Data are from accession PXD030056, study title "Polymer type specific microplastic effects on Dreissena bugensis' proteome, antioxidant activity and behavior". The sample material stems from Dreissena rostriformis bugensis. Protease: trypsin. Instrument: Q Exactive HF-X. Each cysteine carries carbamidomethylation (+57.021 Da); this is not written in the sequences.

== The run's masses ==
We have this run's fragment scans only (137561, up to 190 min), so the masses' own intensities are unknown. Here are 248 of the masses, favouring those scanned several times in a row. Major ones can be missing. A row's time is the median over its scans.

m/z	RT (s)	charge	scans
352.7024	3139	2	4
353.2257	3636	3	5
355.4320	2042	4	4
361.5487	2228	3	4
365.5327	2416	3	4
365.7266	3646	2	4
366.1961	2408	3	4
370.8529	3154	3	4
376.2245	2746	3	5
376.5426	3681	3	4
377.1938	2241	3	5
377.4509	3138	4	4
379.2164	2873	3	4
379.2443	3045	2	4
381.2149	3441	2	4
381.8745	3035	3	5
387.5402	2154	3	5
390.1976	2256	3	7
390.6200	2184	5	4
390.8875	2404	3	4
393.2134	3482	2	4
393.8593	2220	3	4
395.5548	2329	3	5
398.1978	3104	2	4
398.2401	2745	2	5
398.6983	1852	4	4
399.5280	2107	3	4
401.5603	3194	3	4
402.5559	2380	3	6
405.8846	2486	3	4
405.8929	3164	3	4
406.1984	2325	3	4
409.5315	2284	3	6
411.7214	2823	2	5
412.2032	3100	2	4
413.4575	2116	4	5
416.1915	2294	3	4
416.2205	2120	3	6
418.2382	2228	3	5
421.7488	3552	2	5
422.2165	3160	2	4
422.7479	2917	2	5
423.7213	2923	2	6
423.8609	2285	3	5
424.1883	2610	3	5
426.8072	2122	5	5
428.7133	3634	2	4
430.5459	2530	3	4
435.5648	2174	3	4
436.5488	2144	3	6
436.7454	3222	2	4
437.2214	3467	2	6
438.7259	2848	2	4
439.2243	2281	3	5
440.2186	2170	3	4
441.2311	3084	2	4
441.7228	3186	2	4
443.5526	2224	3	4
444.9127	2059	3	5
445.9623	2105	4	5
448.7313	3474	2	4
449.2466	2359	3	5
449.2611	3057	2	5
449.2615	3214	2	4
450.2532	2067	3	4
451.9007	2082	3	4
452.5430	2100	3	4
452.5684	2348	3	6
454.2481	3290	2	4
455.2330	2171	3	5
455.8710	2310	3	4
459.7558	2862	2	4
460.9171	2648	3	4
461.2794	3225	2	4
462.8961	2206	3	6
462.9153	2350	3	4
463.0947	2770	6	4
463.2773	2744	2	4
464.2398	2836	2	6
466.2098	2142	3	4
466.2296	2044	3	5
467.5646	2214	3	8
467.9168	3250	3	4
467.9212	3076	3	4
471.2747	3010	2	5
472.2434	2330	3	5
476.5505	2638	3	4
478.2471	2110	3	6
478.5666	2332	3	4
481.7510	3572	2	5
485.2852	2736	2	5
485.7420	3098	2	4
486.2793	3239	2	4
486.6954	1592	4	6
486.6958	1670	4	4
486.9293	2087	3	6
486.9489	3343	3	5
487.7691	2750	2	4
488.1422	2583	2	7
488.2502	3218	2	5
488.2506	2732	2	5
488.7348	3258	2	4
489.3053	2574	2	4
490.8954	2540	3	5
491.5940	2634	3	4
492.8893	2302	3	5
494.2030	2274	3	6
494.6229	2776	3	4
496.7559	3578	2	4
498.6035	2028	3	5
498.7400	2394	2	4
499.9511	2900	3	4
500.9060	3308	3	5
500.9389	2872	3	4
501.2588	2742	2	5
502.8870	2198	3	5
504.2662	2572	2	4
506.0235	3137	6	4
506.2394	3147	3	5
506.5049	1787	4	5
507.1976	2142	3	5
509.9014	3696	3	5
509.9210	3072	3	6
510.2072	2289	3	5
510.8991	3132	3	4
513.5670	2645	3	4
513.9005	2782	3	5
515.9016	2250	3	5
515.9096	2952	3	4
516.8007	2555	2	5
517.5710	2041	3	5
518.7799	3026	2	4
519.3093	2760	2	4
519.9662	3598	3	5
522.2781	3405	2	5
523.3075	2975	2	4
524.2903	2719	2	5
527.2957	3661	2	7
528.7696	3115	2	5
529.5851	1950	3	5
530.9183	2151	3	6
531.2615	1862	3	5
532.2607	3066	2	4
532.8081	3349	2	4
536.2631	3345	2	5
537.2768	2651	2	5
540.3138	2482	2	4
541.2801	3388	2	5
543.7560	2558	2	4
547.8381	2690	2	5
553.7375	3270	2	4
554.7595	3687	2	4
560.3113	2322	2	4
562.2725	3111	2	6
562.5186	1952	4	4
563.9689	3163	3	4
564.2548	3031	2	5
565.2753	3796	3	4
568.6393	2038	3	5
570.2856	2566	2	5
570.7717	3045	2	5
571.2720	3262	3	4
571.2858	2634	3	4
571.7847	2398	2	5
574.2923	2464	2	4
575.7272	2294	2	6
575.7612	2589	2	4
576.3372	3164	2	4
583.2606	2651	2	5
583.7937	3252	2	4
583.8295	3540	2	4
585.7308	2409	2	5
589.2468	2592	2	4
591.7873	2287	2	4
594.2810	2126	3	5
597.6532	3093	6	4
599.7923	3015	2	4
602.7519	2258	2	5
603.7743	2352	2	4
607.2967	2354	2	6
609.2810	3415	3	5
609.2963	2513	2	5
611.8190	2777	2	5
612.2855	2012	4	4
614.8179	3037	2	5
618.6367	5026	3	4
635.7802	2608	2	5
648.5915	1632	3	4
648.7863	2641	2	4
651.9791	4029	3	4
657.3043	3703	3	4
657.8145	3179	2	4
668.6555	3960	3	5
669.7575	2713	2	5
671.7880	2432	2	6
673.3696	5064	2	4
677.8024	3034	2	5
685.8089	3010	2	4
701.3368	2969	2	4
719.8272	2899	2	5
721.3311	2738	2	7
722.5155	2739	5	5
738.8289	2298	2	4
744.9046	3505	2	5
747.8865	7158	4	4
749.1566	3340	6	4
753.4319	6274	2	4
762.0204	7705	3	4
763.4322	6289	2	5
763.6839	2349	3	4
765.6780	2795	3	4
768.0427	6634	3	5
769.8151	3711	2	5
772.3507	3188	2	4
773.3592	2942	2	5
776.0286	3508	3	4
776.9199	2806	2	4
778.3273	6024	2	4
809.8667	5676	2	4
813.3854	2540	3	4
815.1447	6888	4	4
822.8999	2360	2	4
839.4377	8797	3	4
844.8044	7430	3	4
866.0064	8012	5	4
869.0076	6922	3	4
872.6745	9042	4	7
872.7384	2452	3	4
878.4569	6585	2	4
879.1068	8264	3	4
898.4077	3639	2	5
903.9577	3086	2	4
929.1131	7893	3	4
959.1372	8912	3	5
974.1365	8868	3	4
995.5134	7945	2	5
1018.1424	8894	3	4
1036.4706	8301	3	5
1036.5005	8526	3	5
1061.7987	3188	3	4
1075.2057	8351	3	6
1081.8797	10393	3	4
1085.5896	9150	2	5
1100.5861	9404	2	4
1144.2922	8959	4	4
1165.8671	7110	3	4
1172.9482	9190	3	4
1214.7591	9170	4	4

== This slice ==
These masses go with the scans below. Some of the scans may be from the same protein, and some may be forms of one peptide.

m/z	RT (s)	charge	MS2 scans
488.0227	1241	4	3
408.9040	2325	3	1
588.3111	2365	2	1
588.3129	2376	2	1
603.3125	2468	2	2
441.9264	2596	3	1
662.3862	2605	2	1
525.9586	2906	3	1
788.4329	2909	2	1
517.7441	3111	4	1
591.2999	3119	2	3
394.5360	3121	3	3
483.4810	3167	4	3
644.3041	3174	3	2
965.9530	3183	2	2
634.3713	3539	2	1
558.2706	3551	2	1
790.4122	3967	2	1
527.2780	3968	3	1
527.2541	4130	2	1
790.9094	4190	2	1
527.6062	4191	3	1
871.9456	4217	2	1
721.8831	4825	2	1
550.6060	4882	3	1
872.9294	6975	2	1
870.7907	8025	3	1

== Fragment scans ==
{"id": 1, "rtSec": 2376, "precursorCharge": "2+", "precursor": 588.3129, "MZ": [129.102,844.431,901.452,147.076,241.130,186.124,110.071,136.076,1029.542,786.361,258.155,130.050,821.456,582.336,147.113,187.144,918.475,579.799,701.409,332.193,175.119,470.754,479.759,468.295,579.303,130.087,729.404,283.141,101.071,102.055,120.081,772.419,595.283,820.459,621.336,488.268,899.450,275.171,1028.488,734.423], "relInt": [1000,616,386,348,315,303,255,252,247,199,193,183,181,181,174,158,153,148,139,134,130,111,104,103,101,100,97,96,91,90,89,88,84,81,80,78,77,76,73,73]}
Call: TRPINFN(+0.98)GKQ
Chance of being right: 99%
Other possibilities: none
Peaks accounted for: 101.071 Q immonium, 120.081 F immonium, 130.050 y1-NH3, 147.076 y1, 186.124 int(GK), 241.130 b2-NH3, 258.155 b2, 275.171 y2, 332.193 y3, 468.295 b4, 579.303 precursor-H2O^2, 579.799 precursor-NH3^2, 582.336 b5, 701.409 a6, 729.404 b6, 844.431 b7, 901.452 b8, 918.475 y8, 1029.542 b9

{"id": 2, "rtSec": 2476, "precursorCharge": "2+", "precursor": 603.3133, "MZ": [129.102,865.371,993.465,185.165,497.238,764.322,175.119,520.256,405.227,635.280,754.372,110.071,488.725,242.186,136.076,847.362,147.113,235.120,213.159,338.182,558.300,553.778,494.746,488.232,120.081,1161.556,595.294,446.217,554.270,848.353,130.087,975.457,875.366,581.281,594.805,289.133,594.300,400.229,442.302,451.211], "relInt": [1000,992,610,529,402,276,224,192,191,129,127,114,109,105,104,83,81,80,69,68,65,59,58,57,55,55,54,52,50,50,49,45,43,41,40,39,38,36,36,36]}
Call: VIKTEDDVMR
Chance of being right: 99%
Other possibilities: none
Peaks accounted for: 175.119 y1, 185.165 a2, 213.159 b2, 242.186 int(IK), 289.133 y2-NH3, 405.227 y3, 442.302 b4, 488.232 y8-H2O^2, 488.725 y8-NH3^2, 497.238 y8^2, 520.256 y4, 553.778 y9^2, 594.805 precursor-NH3^2, 635.280 y5, 764.322 y6, 847.362 y7-H2O, 865.371 y7, 975.457 y8-H2O, 993.465 y8

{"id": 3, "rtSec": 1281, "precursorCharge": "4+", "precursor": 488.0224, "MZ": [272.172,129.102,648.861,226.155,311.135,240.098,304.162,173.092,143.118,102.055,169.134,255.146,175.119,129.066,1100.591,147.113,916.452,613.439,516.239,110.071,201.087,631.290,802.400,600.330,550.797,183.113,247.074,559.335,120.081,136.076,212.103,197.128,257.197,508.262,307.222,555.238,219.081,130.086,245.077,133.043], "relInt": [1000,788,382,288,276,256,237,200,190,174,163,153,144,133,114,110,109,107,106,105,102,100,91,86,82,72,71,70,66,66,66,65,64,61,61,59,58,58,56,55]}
Call: no peptide assigned

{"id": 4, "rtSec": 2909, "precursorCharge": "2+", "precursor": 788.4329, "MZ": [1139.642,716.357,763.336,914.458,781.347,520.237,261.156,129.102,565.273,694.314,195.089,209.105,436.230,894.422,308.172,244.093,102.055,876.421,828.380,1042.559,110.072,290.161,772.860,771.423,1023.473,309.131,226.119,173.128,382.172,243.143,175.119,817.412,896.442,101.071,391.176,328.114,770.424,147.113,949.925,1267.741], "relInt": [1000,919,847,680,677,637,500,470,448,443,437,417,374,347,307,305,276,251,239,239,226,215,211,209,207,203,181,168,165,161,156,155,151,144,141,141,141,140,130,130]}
Call: GHNKPVTALALSPDR
Chance of being right: 90%
Other possibilities: none
Peaks accounted for: 110.072 H immonium, 175.119 y1, 195.089 b2, 309.131 b3, 1139.642 y11, 1267.741 y12

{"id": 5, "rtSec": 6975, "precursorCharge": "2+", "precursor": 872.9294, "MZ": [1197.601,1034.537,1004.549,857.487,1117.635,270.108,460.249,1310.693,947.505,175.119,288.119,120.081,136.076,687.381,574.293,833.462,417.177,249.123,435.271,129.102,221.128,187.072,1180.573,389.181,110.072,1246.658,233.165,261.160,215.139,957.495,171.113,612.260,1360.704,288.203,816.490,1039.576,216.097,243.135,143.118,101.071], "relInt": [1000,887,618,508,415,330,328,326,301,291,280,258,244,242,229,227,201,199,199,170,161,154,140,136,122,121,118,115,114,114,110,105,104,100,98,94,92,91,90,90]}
Call: GETFLYSNGNNIFIR
Chance of being right: 90%
Other possibilities: none
Peaks accounted for: 120.081 F immonium, 136.076 Y immonium, 175.119 y1, 187.072 b2, 221.128 int(TF-CO), 233.165 int(FL-CO), 249.123 int(TF), 261.160 int(FL), 270.108 b3-H2O, 288.119 b3, 288.203 y2, 417.177 b4-H2O, 435.271 y3, 833.462 y7, 947.505 y8, 1034.537 y9, 1180.573 y10-NH3, 1197.601 y10, 1310.693 y11

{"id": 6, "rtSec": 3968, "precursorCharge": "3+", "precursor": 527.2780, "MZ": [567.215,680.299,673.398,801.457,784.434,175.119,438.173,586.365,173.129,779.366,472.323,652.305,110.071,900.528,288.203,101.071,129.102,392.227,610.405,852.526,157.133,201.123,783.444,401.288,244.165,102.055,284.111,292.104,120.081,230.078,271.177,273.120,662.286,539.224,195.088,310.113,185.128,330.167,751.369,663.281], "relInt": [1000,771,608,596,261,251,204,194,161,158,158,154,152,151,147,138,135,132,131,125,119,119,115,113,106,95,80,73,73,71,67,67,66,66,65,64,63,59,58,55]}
Call: HGDQELVQSNAILR
Chance of being right: 99%
Other possibilities: none
Peaks accounted for: 101.071 Q immonium, 102.055 E immonium, 110.071 H immonium, 157.133 int(AI-CO), 175.119 y1, 185.128 int(AI), 195.088 b2, 271.177 y2-NH3, 273.120 int(SNA), 284.111 b5^2, 288.203 y2, 292.104 b3-H2O, 310.113 b3, 392.227 y7-H2O^2, 401.288 y3, 438.173 b4, 472.323 y4, 539.224 a5, 567.215 b5, 586.365 y5, 652.305 a6, 662.286 b6-H2O, 673.398 y6, 680.299 b6, 751.369 a7, 779.366 b7, 783.444 y7-H2O, 784.434 y7-NH3, 801.457 y7, 900.528 y8

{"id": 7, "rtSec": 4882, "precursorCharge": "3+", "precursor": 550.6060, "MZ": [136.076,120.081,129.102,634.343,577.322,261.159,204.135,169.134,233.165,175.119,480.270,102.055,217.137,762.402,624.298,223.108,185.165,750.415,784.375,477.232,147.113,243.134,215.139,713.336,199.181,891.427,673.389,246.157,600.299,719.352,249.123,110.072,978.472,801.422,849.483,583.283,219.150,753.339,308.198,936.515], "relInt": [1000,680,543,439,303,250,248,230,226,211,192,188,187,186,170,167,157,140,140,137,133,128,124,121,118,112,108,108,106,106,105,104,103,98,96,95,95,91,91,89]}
Call: AHNGGIYALEFSADGK
Chance of being right: 90%
Other possibilities: none
Peaks accounted for: 102.055 E immonium, 110.072 H immonium, 120.081 F immonium, 129.102 y1-H2O, 136.076 Y immonium, 147.113 y1, 204.135 y2, 477.232 y5, 624.298 y6, 713.336 b7, 753.339 y7, 784.375 b8

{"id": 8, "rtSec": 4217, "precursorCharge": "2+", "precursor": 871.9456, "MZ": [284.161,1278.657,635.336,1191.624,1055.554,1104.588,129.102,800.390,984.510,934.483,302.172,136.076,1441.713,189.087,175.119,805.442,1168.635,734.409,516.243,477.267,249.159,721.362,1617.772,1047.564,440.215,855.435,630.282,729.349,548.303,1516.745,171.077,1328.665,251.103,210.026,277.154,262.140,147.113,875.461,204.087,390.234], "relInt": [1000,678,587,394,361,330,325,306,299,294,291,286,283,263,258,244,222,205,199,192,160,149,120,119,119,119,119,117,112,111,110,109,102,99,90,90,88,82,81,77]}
Call: STIYSSGLEAVSASKDK
Chance of being right: 99%
Other possibilities: none
Peaks accounted for: 129.102 y1-H2O, 136.076 Y immonium, 147.113 y1, 171.077 b2-H2O, 189.087 b2, 249.159 int(IY-CO), 251.103 int(YS), 262.140 y2, 277.154 int(IY), 284.161 b3-H2O, 302.172 b3, 390.234 y3, 477.267 y4, 548.303 y5, 635.336 y6, 721.362 y14^2, 734.409 y7, 805.442 y8, 934.483 y9, 1047.564 y10, 1104.588 y11, 1191.624 y12, 1278.657 y13, 1441.713 y14

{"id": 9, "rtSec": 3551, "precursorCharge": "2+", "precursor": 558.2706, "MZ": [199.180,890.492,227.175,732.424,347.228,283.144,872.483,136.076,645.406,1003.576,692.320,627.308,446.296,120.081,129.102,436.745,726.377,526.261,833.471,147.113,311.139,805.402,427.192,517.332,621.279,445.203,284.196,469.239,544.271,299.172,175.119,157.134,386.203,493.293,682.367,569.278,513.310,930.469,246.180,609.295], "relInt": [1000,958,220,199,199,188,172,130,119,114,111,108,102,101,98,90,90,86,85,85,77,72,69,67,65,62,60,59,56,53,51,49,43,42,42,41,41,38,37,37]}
Call: FYIASGDASGK
Chance of being right: 90%
Other possibilities: none
Peaks accounted for: 120.081 F immonium, 129.102 y1-H2O, 136.076 Y immonium, 147.113 y1, 283.144 a2, 311.139 b2, 621.279 y7, 692.320 y8, 805.402 y9
Further peaks fit a co-eluting peptide: LIGTSGAAVTVK, 2+, precursor 558.84. Ions: 227.175 b2, 246.180 y2, 284.196 b3, 347.228 y3, 446.296 y4, 517.332 y5, 732.424 y8, 833.471 y9, 890.492 y10, 1003.576 y11

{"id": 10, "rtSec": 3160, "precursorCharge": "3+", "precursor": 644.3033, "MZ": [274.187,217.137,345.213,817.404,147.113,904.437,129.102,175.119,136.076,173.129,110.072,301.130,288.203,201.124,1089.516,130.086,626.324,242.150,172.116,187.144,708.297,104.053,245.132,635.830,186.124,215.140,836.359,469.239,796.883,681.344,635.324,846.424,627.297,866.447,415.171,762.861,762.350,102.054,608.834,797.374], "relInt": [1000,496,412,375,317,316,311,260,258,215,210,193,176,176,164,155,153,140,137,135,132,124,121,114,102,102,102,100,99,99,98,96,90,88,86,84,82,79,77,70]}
Call: not identified

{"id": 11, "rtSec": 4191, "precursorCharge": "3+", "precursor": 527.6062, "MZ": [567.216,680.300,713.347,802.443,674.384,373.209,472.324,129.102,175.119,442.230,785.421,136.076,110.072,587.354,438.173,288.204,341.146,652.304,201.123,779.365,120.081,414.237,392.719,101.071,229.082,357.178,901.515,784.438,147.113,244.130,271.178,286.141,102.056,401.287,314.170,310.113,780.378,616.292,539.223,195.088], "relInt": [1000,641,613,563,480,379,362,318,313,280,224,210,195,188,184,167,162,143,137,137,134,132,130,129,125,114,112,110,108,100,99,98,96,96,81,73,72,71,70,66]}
Against scan 6, the neutral mass is about 0.98 Da heavier. Recurring here: that scan's b4, b5, b6, b7, y1, y2, y3 and y4. Shifted by that mass: scan 6's y5 to 587.354, y6 to 674.384, y7 to 802.443, y8 to 901.515.
Call: HGDQELVQSN(+0.98)AILR
Chance of being right: 99%
Other possibilities: none
Peaks accounted for: 101.071 Q immonium, 102.056 E immonium, 110.072 H immonium, 175.119 y1, 195.088 b2, 271.178 y2-NH3, 288.204 y2, 310.113 b3, 392.719 y7-H2O^2, 401.287 y3, 438.173 b4, 472.324 y4, 539.223 a5, 567.216 b5, 587.354 y5, 652.304 a6, 674.384 y6, 680.300 b6, 779.365 b7, 784.438 y7-H2O, 785.421 y7-NH3, 802.443 y7, 901.515 y8

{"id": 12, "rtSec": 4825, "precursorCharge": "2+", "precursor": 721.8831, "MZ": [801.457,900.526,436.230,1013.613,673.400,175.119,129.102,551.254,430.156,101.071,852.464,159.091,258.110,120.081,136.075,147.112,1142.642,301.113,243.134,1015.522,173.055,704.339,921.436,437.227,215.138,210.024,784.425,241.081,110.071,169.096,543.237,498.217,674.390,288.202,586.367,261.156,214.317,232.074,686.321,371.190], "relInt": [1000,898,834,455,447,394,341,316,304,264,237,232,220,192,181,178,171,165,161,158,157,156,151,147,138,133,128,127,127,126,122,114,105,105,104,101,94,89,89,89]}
Relative to scan 6, this peptide measures about 137.06 Da lighter. The peaks in common include scan 6's y1, y2, y5, y6, y7 and y8. Moved by the same mass: that scan's b3 to 173.055 (b2 here), b4 to 301.113 (b3 here), b5 to 430.156 (b4 here), b6 to 543.237 (b5 here).
Call: GDQELVQSNAILR
Chance of being right: 99%
Other possibilities: none
Peaks accounted for: 101.071 Q immonium, 173.055 b2, 175.119 y1, 215.138 int(EL-CO), 243.134 int(EL), 258.110 int(QE), 288.202 y2, 301.113 b3, 371.190 int(QEL), 430.156 b4, 543.237 b5, 586.367 y5, 673.400 y6, 784.425 y7-NH3, 801.457 y7, 900.526 y8, 1013.613 y9, 1142.642 y10

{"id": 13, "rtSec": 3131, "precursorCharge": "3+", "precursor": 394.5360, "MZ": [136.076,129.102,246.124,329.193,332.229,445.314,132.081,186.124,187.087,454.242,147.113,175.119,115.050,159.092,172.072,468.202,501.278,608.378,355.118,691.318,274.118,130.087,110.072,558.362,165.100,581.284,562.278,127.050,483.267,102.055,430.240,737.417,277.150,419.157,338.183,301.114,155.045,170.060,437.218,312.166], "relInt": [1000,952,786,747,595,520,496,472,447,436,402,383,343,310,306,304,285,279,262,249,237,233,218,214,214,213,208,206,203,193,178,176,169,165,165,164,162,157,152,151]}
Call: SWGNEYIGKK
Chance of being right: 99%
Other possibilities: none
Peaks accounted for: 102.055 E immonium, 129.102 y1-H2O, 130.087 y1-NH3, 136.076 Y immonium, 147.113 y1, 159.092 W immonium, 246.124 a2, 274.118 b2, 301.114 int(GNE), 332.229 y3, 445.314 y4, 608.378 y5, 737.417 y6

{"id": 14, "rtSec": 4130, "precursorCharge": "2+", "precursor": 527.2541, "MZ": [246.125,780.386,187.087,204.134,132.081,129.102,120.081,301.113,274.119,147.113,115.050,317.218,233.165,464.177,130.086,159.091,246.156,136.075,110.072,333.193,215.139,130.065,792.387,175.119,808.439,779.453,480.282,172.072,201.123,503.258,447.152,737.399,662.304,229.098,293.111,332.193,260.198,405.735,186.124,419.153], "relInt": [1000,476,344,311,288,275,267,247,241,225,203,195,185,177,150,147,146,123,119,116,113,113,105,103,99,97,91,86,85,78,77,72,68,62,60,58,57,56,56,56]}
Against scan 13, this peptide measures about 128.09 Da lighter. Shared peaks include scan 13's b2 and y1. Shifted by that mass: that scan's y3 to 204.134 (y2 here), y4 to 317.218 (y3 here), y5 to 480.282 (y4 here).
Call: SWGNEYIGK
Chance of being right: 99%
Other possibilities: none
Peaks accounted for: 129.102 y1-H2O, 130.086 y1-NH3, 136.075 Y immonium, 147.113 y1, 159.091 W immonium, 172.072 int(GN), 186.124 y2-H2O, 204.134 y2, 246.125 a2, 274.119 b2, 293.111 int(EY), 301.113 int(GNE), 317.218 y3, 464.177 int(GNEY), 480.282 y4, 780.386 y7

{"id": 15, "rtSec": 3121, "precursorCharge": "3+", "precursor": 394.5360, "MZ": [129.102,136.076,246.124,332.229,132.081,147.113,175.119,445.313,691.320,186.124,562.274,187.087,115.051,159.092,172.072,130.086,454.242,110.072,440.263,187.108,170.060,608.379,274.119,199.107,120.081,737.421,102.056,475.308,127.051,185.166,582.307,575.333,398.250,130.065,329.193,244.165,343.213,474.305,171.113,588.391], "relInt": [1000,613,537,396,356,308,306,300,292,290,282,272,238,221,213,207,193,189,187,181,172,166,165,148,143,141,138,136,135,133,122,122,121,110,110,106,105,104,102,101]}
Same precursor as scan 13 and at about the same time. Shared peaks include scan 13's b2, y1, y3, y4, y5 and y6.
Call: SWGNEYIGKK
Chance of being right: 99%
Other possibilities: none
Peaks accounted for: 102.056 E immonium, 129.102 y1-H2O, 130.086 y1-NH3, 136.076 Y immonium, 147.113 y1, 159.092 W immonium, 246.124 a2, 274.119 b2, 332.229 y3, 445.313 y4, 608.379 y5, 737.421 y6

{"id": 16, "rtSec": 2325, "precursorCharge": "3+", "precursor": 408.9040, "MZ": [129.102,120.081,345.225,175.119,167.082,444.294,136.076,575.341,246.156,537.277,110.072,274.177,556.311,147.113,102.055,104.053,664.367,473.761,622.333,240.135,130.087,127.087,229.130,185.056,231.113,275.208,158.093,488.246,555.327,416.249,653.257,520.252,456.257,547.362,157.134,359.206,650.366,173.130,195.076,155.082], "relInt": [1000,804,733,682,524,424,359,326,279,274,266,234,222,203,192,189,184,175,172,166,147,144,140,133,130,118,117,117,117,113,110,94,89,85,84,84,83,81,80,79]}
Call: LARPHIQAYR
Chance of being right: 80%
Other possibilities: none
Peaks accounted for: 110.072 H immonium, 136.076 Y immonium, 157.134 a2, 158.093 y1-NH3, 175.119 y1, 520.252 y4-NH3, 537.277 y4, 556.311 y9^2, 575.341 b5, 650.366 y5

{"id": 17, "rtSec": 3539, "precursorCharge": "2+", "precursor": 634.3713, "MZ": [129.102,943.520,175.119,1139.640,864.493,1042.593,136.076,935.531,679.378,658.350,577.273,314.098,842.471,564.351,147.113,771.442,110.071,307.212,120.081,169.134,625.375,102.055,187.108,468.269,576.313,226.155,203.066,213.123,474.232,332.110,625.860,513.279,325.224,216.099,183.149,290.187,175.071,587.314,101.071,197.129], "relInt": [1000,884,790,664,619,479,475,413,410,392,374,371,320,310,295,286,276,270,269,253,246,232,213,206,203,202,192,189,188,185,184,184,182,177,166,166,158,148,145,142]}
Call: KPVTALALSPDR
Chance of being right: 99%
Other possibilities: none
Peaks accounted for: 169.134 int(PV-CO), 175.119 y1, 197.129 int(PV), 226.155 b2, 307.212 b3-H2O, 325.224 b3, 474.232 y4, 513.279 y10-NH3^2, 587.314 y5, 625.860 precursor-NH3^2, 658.350 y6, 771.442 y7, 842.471 y8, 943.520 y9, 1042.593 y10, 1139.640 y11

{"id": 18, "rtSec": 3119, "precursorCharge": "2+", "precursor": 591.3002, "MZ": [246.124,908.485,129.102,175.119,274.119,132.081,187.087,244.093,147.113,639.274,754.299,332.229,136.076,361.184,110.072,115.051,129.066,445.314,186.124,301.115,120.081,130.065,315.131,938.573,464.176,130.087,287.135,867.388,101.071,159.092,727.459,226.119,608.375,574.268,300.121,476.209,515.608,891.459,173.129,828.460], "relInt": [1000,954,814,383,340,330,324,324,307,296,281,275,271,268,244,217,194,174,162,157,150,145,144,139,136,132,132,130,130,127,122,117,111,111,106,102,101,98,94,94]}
The same neutral mass as scan 13, in a different charge state and at about the same time. Recurring here: that scan's b2, y1, y3, y4 and y5.
Call: SWGNEYIGKK
Chance of being right: 99%
Other possibilities: none
Peaks accounted for: 129.102 y1-H2O, 130.087 y1-NH3, 136.076 Y immonium, 147.113 y1, 159.092 W immonium, 246.124 a2, 274.119 b2, 301.115 int(GNE), 332.229 y3, 445.314 y4, 464.176 int(GNEY), 608.375 y5, 891.459 y8-NH3, 908.485 y8

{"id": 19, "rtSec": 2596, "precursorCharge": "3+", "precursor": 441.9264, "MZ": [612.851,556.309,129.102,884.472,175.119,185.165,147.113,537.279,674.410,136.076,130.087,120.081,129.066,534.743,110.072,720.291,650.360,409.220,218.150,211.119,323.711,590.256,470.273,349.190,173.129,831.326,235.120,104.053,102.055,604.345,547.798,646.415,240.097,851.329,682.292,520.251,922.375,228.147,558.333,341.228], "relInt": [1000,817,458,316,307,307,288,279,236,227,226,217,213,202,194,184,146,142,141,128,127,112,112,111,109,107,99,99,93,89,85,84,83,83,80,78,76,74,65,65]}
Call: VLARPHIQAYR
Chance of being right: 99%
Other possibilities: none
Peaks accounted for: 110.072 H immonium, 136.076 Y immonium, 175.119 y1, 185.165 a2, 228.147 int(AR), 235.120 int(PH), 341.228 int(LAR), 409.220 y3, 520.251 y4-NH3, 537.279 y4, 547.798 y9-NH3^2, 556.309 y9^2, 604.345 y10-NH3^2, 612.851 y10^2, 646.415 a6, 650.360 y5, 674.410 b6, 884.472 y7

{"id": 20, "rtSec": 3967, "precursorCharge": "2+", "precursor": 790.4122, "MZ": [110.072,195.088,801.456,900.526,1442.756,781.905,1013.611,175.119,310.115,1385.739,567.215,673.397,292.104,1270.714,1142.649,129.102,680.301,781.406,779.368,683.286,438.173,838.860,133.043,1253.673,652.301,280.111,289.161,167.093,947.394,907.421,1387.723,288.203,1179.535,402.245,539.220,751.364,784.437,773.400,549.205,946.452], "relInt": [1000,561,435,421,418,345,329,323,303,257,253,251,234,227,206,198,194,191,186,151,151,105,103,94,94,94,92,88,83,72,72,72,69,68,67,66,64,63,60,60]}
The same neutral mass as scan 6, at another charge and at about the same time. Recurring here: that scan's b5, b6, b7, y1, y2, y6, y7 and y8.
Call: HGDQELVQSNAILR
Chance of being right: 99%
Other possibilities: none
Peaks accounted for: 110.072 H immonium, 167.093 a2, 175.119 y1, 195.088 b2, 288.203 y2, 292.104 b3-H2O, 310.115 b3, 438.173 b4, 539.220 a5, 549.205 b5-H2O, 567.215 b5, 652.301 a6, 673.397 y6, 680.301 b6, 779.368 b7, 781.406 precursor-H2O^2, 781.905 precursor-NH3^2, 784.437 y7-NH3, 801.456 y7, 900.526 y8, 907.421 b8, 1013.611 y9, 1142.649 y10, 1179.535 b11, 1253.673 y11-NH3, 1270.714 y11, 1385.739 y12, 1442.756 y13

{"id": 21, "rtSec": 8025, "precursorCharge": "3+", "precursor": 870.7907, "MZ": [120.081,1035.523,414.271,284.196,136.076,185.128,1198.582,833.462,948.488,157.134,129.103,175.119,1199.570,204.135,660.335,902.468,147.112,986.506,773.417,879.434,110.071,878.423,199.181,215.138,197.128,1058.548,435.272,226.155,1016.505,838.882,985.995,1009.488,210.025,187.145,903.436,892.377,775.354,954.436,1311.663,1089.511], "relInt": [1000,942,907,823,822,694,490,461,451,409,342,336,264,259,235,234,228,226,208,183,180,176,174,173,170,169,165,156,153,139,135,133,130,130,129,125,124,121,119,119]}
Against scan 5, the neutral mass is about 865.51 Da heavier. The peaks in common include that scan's y1, y3 and y7.
Call: AIVLGADPKGETFLYSN(+0.98)GNNIFIR
Chance of being right: 90%
Other possibilities: none
Peaks accounted for: 120.081 F immonium, 136.076 Y immonium, 157.134 a2, 175.119 y1, 185.128 b2, 226.155 int(PK), 284.196 b3, 435.272 y3, 660.335 int(PKGETF), 833.462 y7, 948.488 y8, 985.995 y17^2, 1035.523 y9, 1198.582 y10, 1311.663 y11

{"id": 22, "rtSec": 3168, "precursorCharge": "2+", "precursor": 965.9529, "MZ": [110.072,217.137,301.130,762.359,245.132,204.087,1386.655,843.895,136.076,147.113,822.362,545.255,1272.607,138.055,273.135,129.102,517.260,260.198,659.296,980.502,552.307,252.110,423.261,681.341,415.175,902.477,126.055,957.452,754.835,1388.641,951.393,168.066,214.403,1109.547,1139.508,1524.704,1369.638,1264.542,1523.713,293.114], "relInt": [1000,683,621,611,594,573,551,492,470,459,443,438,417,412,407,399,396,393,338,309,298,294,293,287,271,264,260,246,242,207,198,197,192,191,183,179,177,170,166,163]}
Call: not identified

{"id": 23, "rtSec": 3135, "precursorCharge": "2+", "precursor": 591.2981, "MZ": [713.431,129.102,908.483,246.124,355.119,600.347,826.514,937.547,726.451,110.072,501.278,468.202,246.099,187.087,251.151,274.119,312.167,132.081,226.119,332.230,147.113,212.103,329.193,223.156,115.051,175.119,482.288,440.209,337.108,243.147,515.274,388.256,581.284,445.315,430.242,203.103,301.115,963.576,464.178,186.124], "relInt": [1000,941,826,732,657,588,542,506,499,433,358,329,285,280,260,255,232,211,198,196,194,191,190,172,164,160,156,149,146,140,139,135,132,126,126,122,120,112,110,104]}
The same precursor as scan 18 and at about the same time. The peaks in common include scan 18's b2, y1, y3, y4 and y8.
Call: SWGNEYIGKK
Chance of being right: 90%
Other possibilities: none
Peaks accounted for: 129.102 y1-H2O, 147.113 y1, 246.124 a2, 274.119 b2, 332.230 y3, 445.315 y4, 908.483 y8

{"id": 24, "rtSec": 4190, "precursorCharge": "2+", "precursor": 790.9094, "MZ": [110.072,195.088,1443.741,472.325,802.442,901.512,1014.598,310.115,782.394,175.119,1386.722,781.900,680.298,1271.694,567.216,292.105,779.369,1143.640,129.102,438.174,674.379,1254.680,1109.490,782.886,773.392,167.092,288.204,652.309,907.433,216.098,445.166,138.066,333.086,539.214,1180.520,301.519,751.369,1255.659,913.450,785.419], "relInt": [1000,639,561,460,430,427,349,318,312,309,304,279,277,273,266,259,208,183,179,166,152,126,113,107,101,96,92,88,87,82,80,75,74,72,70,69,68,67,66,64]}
Same neutral mass as scan 11, in a different charge state and at about the same time. Recurring here: that scan's b6, b7, y1, y2, y4, y6, y7 and y8.
Call: HGDQELVQSN(+0.98)AILR
Chance of being right: 99%
Other possibilities: none
Peaks accounted for: 110.072 H immonium, 167.092 a2, 175.119 y1, 195.088 b2, 216.098 int(QS), 288.204 y2, 292.105 b3-H2O, 310.115 b3, 438.174 b4, 472.325 y4, 567.216 b5, 652.309 a6, 674.379 y6, 680.298 b6, 751.369 a7, 779.369 b7, 781.900 precursor-H2O^2, 782.394 precursor-NH3^2, 785.419 y7-NH3, 802.442 y7, 901.512 y8, 907.433 b8, 1014.598 y9, 1109.490 b10, 1143.640 y10, 1180.520 b11, 1254.680 y11-NH3, 1271.694 y11, 1386.722 y12, 1443.741 y13

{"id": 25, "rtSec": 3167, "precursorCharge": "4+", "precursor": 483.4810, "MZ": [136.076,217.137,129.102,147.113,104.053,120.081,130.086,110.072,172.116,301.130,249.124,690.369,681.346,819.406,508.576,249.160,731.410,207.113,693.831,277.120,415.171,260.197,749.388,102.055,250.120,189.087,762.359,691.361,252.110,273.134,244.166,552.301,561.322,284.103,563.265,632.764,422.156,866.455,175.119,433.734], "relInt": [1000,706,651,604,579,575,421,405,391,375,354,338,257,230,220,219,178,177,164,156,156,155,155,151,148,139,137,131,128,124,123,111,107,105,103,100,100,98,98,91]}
Call: no peptide assigned

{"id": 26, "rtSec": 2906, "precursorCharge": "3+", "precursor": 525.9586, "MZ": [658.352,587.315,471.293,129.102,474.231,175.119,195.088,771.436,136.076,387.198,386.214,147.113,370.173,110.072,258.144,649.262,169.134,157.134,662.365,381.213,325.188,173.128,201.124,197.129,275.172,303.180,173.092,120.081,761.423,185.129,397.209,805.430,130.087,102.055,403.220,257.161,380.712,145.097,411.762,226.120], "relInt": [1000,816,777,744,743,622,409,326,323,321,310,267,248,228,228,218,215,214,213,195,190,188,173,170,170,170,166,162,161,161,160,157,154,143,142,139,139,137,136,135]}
Against scan 17, the neutral mass is about 308.13 Da heavier. Shared peaks include scan 17's y1, y4, y5, y6 and y7.
Call: GHNKPVTALALSPDR
Chance of being right: 99%
Other possibilities: none
Peaks accounted for: 110.072 H immonium, 145.097 int(TA-CO), 157.134 int(AL-CO), 169.134 int(PV-CO), 173.092 int(TA), 173.128 int(VT-CO), 175.119 y1, 185.129 int(AL), 195.088 b2, 197.129 int(PV), 201.124 int(VT), 370.173 y3-NH3, 387.198 y3, 403.220 b8^2, 474.231 y4, 587.315 y5, 658.352 y6, 771.436 y7, 805.430 b8

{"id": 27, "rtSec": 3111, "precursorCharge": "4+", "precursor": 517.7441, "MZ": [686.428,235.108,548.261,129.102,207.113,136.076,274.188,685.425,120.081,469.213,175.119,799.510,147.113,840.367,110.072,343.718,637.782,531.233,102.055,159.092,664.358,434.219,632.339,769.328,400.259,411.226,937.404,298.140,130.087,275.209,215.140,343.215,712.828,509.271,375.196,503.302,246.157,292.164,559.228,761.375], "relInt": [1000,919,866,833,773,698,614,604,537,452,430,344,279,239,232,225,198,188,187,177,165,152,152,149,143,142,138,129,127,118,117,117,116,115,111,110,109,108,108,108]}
Call: YKQQNMEHTNFVNCVR
Chance of being right: 90%
Other possibilities: none
Peaks accounted for: 102.055 E immonium, 110.072 H immonium, 120.081 F immonium, 136.076 Y immonium, 175.119 y1, 274.188 y2, 292.164 b2, 434.219 y3, 531.233 y4-NH3, 548.261 y4, 637.782 b10^2

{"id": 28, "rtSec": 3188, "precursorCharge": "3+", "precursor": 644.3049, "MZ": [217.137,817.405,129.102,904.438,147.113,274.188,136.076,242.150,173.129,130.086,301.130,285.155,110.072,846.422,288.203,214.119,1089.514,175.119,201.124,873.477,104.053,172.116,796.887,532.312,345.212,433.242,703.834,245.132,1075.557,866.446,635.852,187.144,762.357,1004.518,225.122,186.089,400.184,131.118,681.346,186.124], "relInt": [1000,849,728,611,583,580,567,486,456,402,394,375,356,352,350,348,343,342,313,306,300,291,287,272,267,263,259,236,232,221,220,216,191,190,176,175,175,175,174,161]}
Call: unassigned

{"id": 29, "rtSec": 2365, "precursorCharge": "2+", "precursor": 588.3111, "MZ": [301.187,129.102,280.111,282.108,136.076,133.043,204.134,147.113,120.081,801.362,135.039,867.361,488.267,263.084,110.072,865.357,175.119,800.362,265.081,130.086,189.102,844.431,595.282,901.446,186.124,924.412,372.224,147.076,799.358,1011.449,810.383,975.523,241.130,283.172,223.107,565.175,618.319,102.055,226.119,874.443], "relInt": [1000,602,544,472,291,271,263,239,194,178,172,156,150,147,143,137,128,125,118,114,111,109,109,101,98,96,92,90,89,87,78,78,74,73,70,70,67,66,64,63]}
Call: TRPINFN(+0.98)GKQ
Chance of being right: 45%
Other possibilities: TRPIN(+0.98)FNGKQ - 5%; M(+15.99)GDAKIEIPGK via the M+1 peak - 5%
Peaks accounted for under the best match: 120.081 F immonium, 147.076 y1, 241.130 b2-NH3, 844.431 b7, 901.446 b8

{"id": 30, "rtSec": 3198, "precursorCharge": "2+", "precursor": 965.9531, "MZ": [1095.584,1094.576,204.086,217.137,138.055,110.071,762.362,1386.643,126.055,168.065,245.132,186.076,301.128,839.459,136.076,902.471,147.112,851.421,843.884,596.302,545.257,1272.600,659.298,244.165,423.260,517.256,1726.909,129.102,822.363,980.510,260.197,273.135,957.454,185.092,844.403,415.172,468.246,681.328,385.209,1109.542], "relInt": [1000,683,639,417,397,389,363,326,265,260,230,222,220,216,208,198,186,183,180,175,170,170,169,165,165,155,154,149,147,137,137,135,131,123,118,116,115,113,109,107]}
Call: no confident match

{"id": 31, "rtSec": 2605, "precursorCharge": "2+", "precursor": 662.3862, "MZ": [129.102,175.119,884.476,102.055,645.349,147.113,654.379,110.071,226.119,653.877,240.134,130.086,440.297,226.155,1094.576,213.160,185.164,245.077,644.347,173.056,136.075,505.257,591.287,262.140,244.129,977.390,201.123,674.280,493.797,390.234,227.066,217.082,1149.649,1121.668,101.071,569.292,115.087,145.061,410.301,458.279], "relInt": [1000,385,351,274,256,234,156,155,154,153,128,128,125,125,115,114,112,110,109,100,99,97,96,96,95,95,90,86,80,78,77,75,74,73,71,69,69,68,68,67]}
Call: VLARPHIQAYR
Chance of being right: 98%
Other possibilities: none
Peaks accounted for: 101.071 Q immonium, 110.071 H immonium, 136.075 Y immonium, 175.119 y1, 185.164 a2, 213.160 b2, 440.297 b4, 458.279 b8^2, 493.797 b9^2, 653.877 precursor-NH3^2, 654.379 precursor-NH3^2+i, 884.476 y7, 1094.576 y9-NH3, 1149.649 b10

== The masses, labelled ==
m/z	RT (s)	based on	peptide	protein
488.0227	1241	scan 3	no label	-
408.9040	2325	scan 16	LARPHIQAYR (uncertain)	glutathione transferase (A0A9D4HM88), if the peptide is right
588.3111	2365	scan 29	TRPINFN(+0.98)GKQ (only a guess)	glutathione transferase (A0A9D4HM88), if the peptide is right
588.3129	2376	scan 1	TRPINFN(+0.98)GKQ	glutathione transferase (A0A9D4HM88)
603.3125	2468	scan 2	VIKTEDDVMR	Actin-interacting protein 1 (A0A9D4BL51)
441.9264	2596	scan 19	VLARPHIQAYR	glutathione transferase (A0A9D4HM88)
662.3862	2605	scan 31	VLARPHIQAYR	glutathione transferase (A0A9D4HM88)
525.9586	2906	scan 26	GHNKPVTALALSPDR	Actin-interacting protein 1 (A0A9D4BL51)
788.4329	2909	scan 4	GHNKPVTALALSPDR	Actin-interacting protein 1 (A0A9D4BL51)
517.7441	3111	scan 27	YKQQNMEHTNFVNCVR	Actin-interacting protein 1 (A0A9D4BL51)
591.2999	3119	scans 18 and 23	SWGNEYIGKK	glutathione transferase (A0A9D4HM88)
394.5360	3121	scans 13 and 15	SWGNEYIGKK	glutathione transferase (A0A9D4HM88)
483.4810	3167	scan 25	no label	-
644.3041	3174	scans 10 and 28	no label	-
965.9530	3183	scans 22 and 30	no label	-
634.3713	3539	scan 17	KPVTALALSPDR	Actin-interacting protein 1 (A0A9D4BL51)
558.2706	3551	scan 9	FYIASGDASGK	Actin-interacting protein 1 (A0A9D4BL51)
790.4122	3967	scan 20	HGDQELVQSNAILR	glutathione transferase (A0A9D4HM88)
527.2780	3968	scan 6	HGDQELVQSNAILR	glutathione transferase (A0A9D4HM88)
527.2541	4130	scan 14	SWGNEYIGK	glutathione transferase (A0A9D4HM88)
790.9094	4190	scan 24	HGDQELVQSN(+0.98)AILR	glutathione transferase (A0A9D4HM88)
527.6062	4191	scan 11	HGDQELVQSN(+0.98)AILR	glutathione transferase (A0A9D4HM88)
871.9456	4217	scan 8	STIYSSGLEAVSASKDK	Actin-interacting protein 1 (A0A9D4BL51)
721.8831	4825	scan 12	GDQELVQSNAILR	glutathione transferase (A0A9D4HM88)
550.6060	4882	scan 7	AHNGGIYALEFSADGK	Actin-interacting protein 1 (A0A9D4BL51)
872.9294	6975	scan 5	GETFLYSNGNNIFIR	Actin-interacting protein 1 (A0A9D4BL51)
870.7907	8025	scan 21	AIVLGADPKGETFLYSN(+0.98)GNNIFIR	Actin-interacting protein 1 (A0A9D4BL51)

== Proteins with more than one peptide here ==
- Scans 1, 6, 11, 12, 13, 14, 15, 18, 19, 20, 23, 24 and 31: 6 peptides of glutathione transferase (DPMN_049494, A0A9D4HM88, Dreissena polymorpha). These scans cover residues 107-120, 185-194, 230-240 and 247-256 of its 256 residues. Scans 16 and 29 may belong here too.
- Scans 2, 4, 5, 7, 8, 9, 17, 21, 26 and 27: 9 peptides of Actin-interacting protein 1 (DPMN_067176, A0A9D4BL51, Dreissena polymorpha). These scans cover residues 21-44, 72-82, 182-197, 232-247, 321-352 and 482-491 of its 607 residues.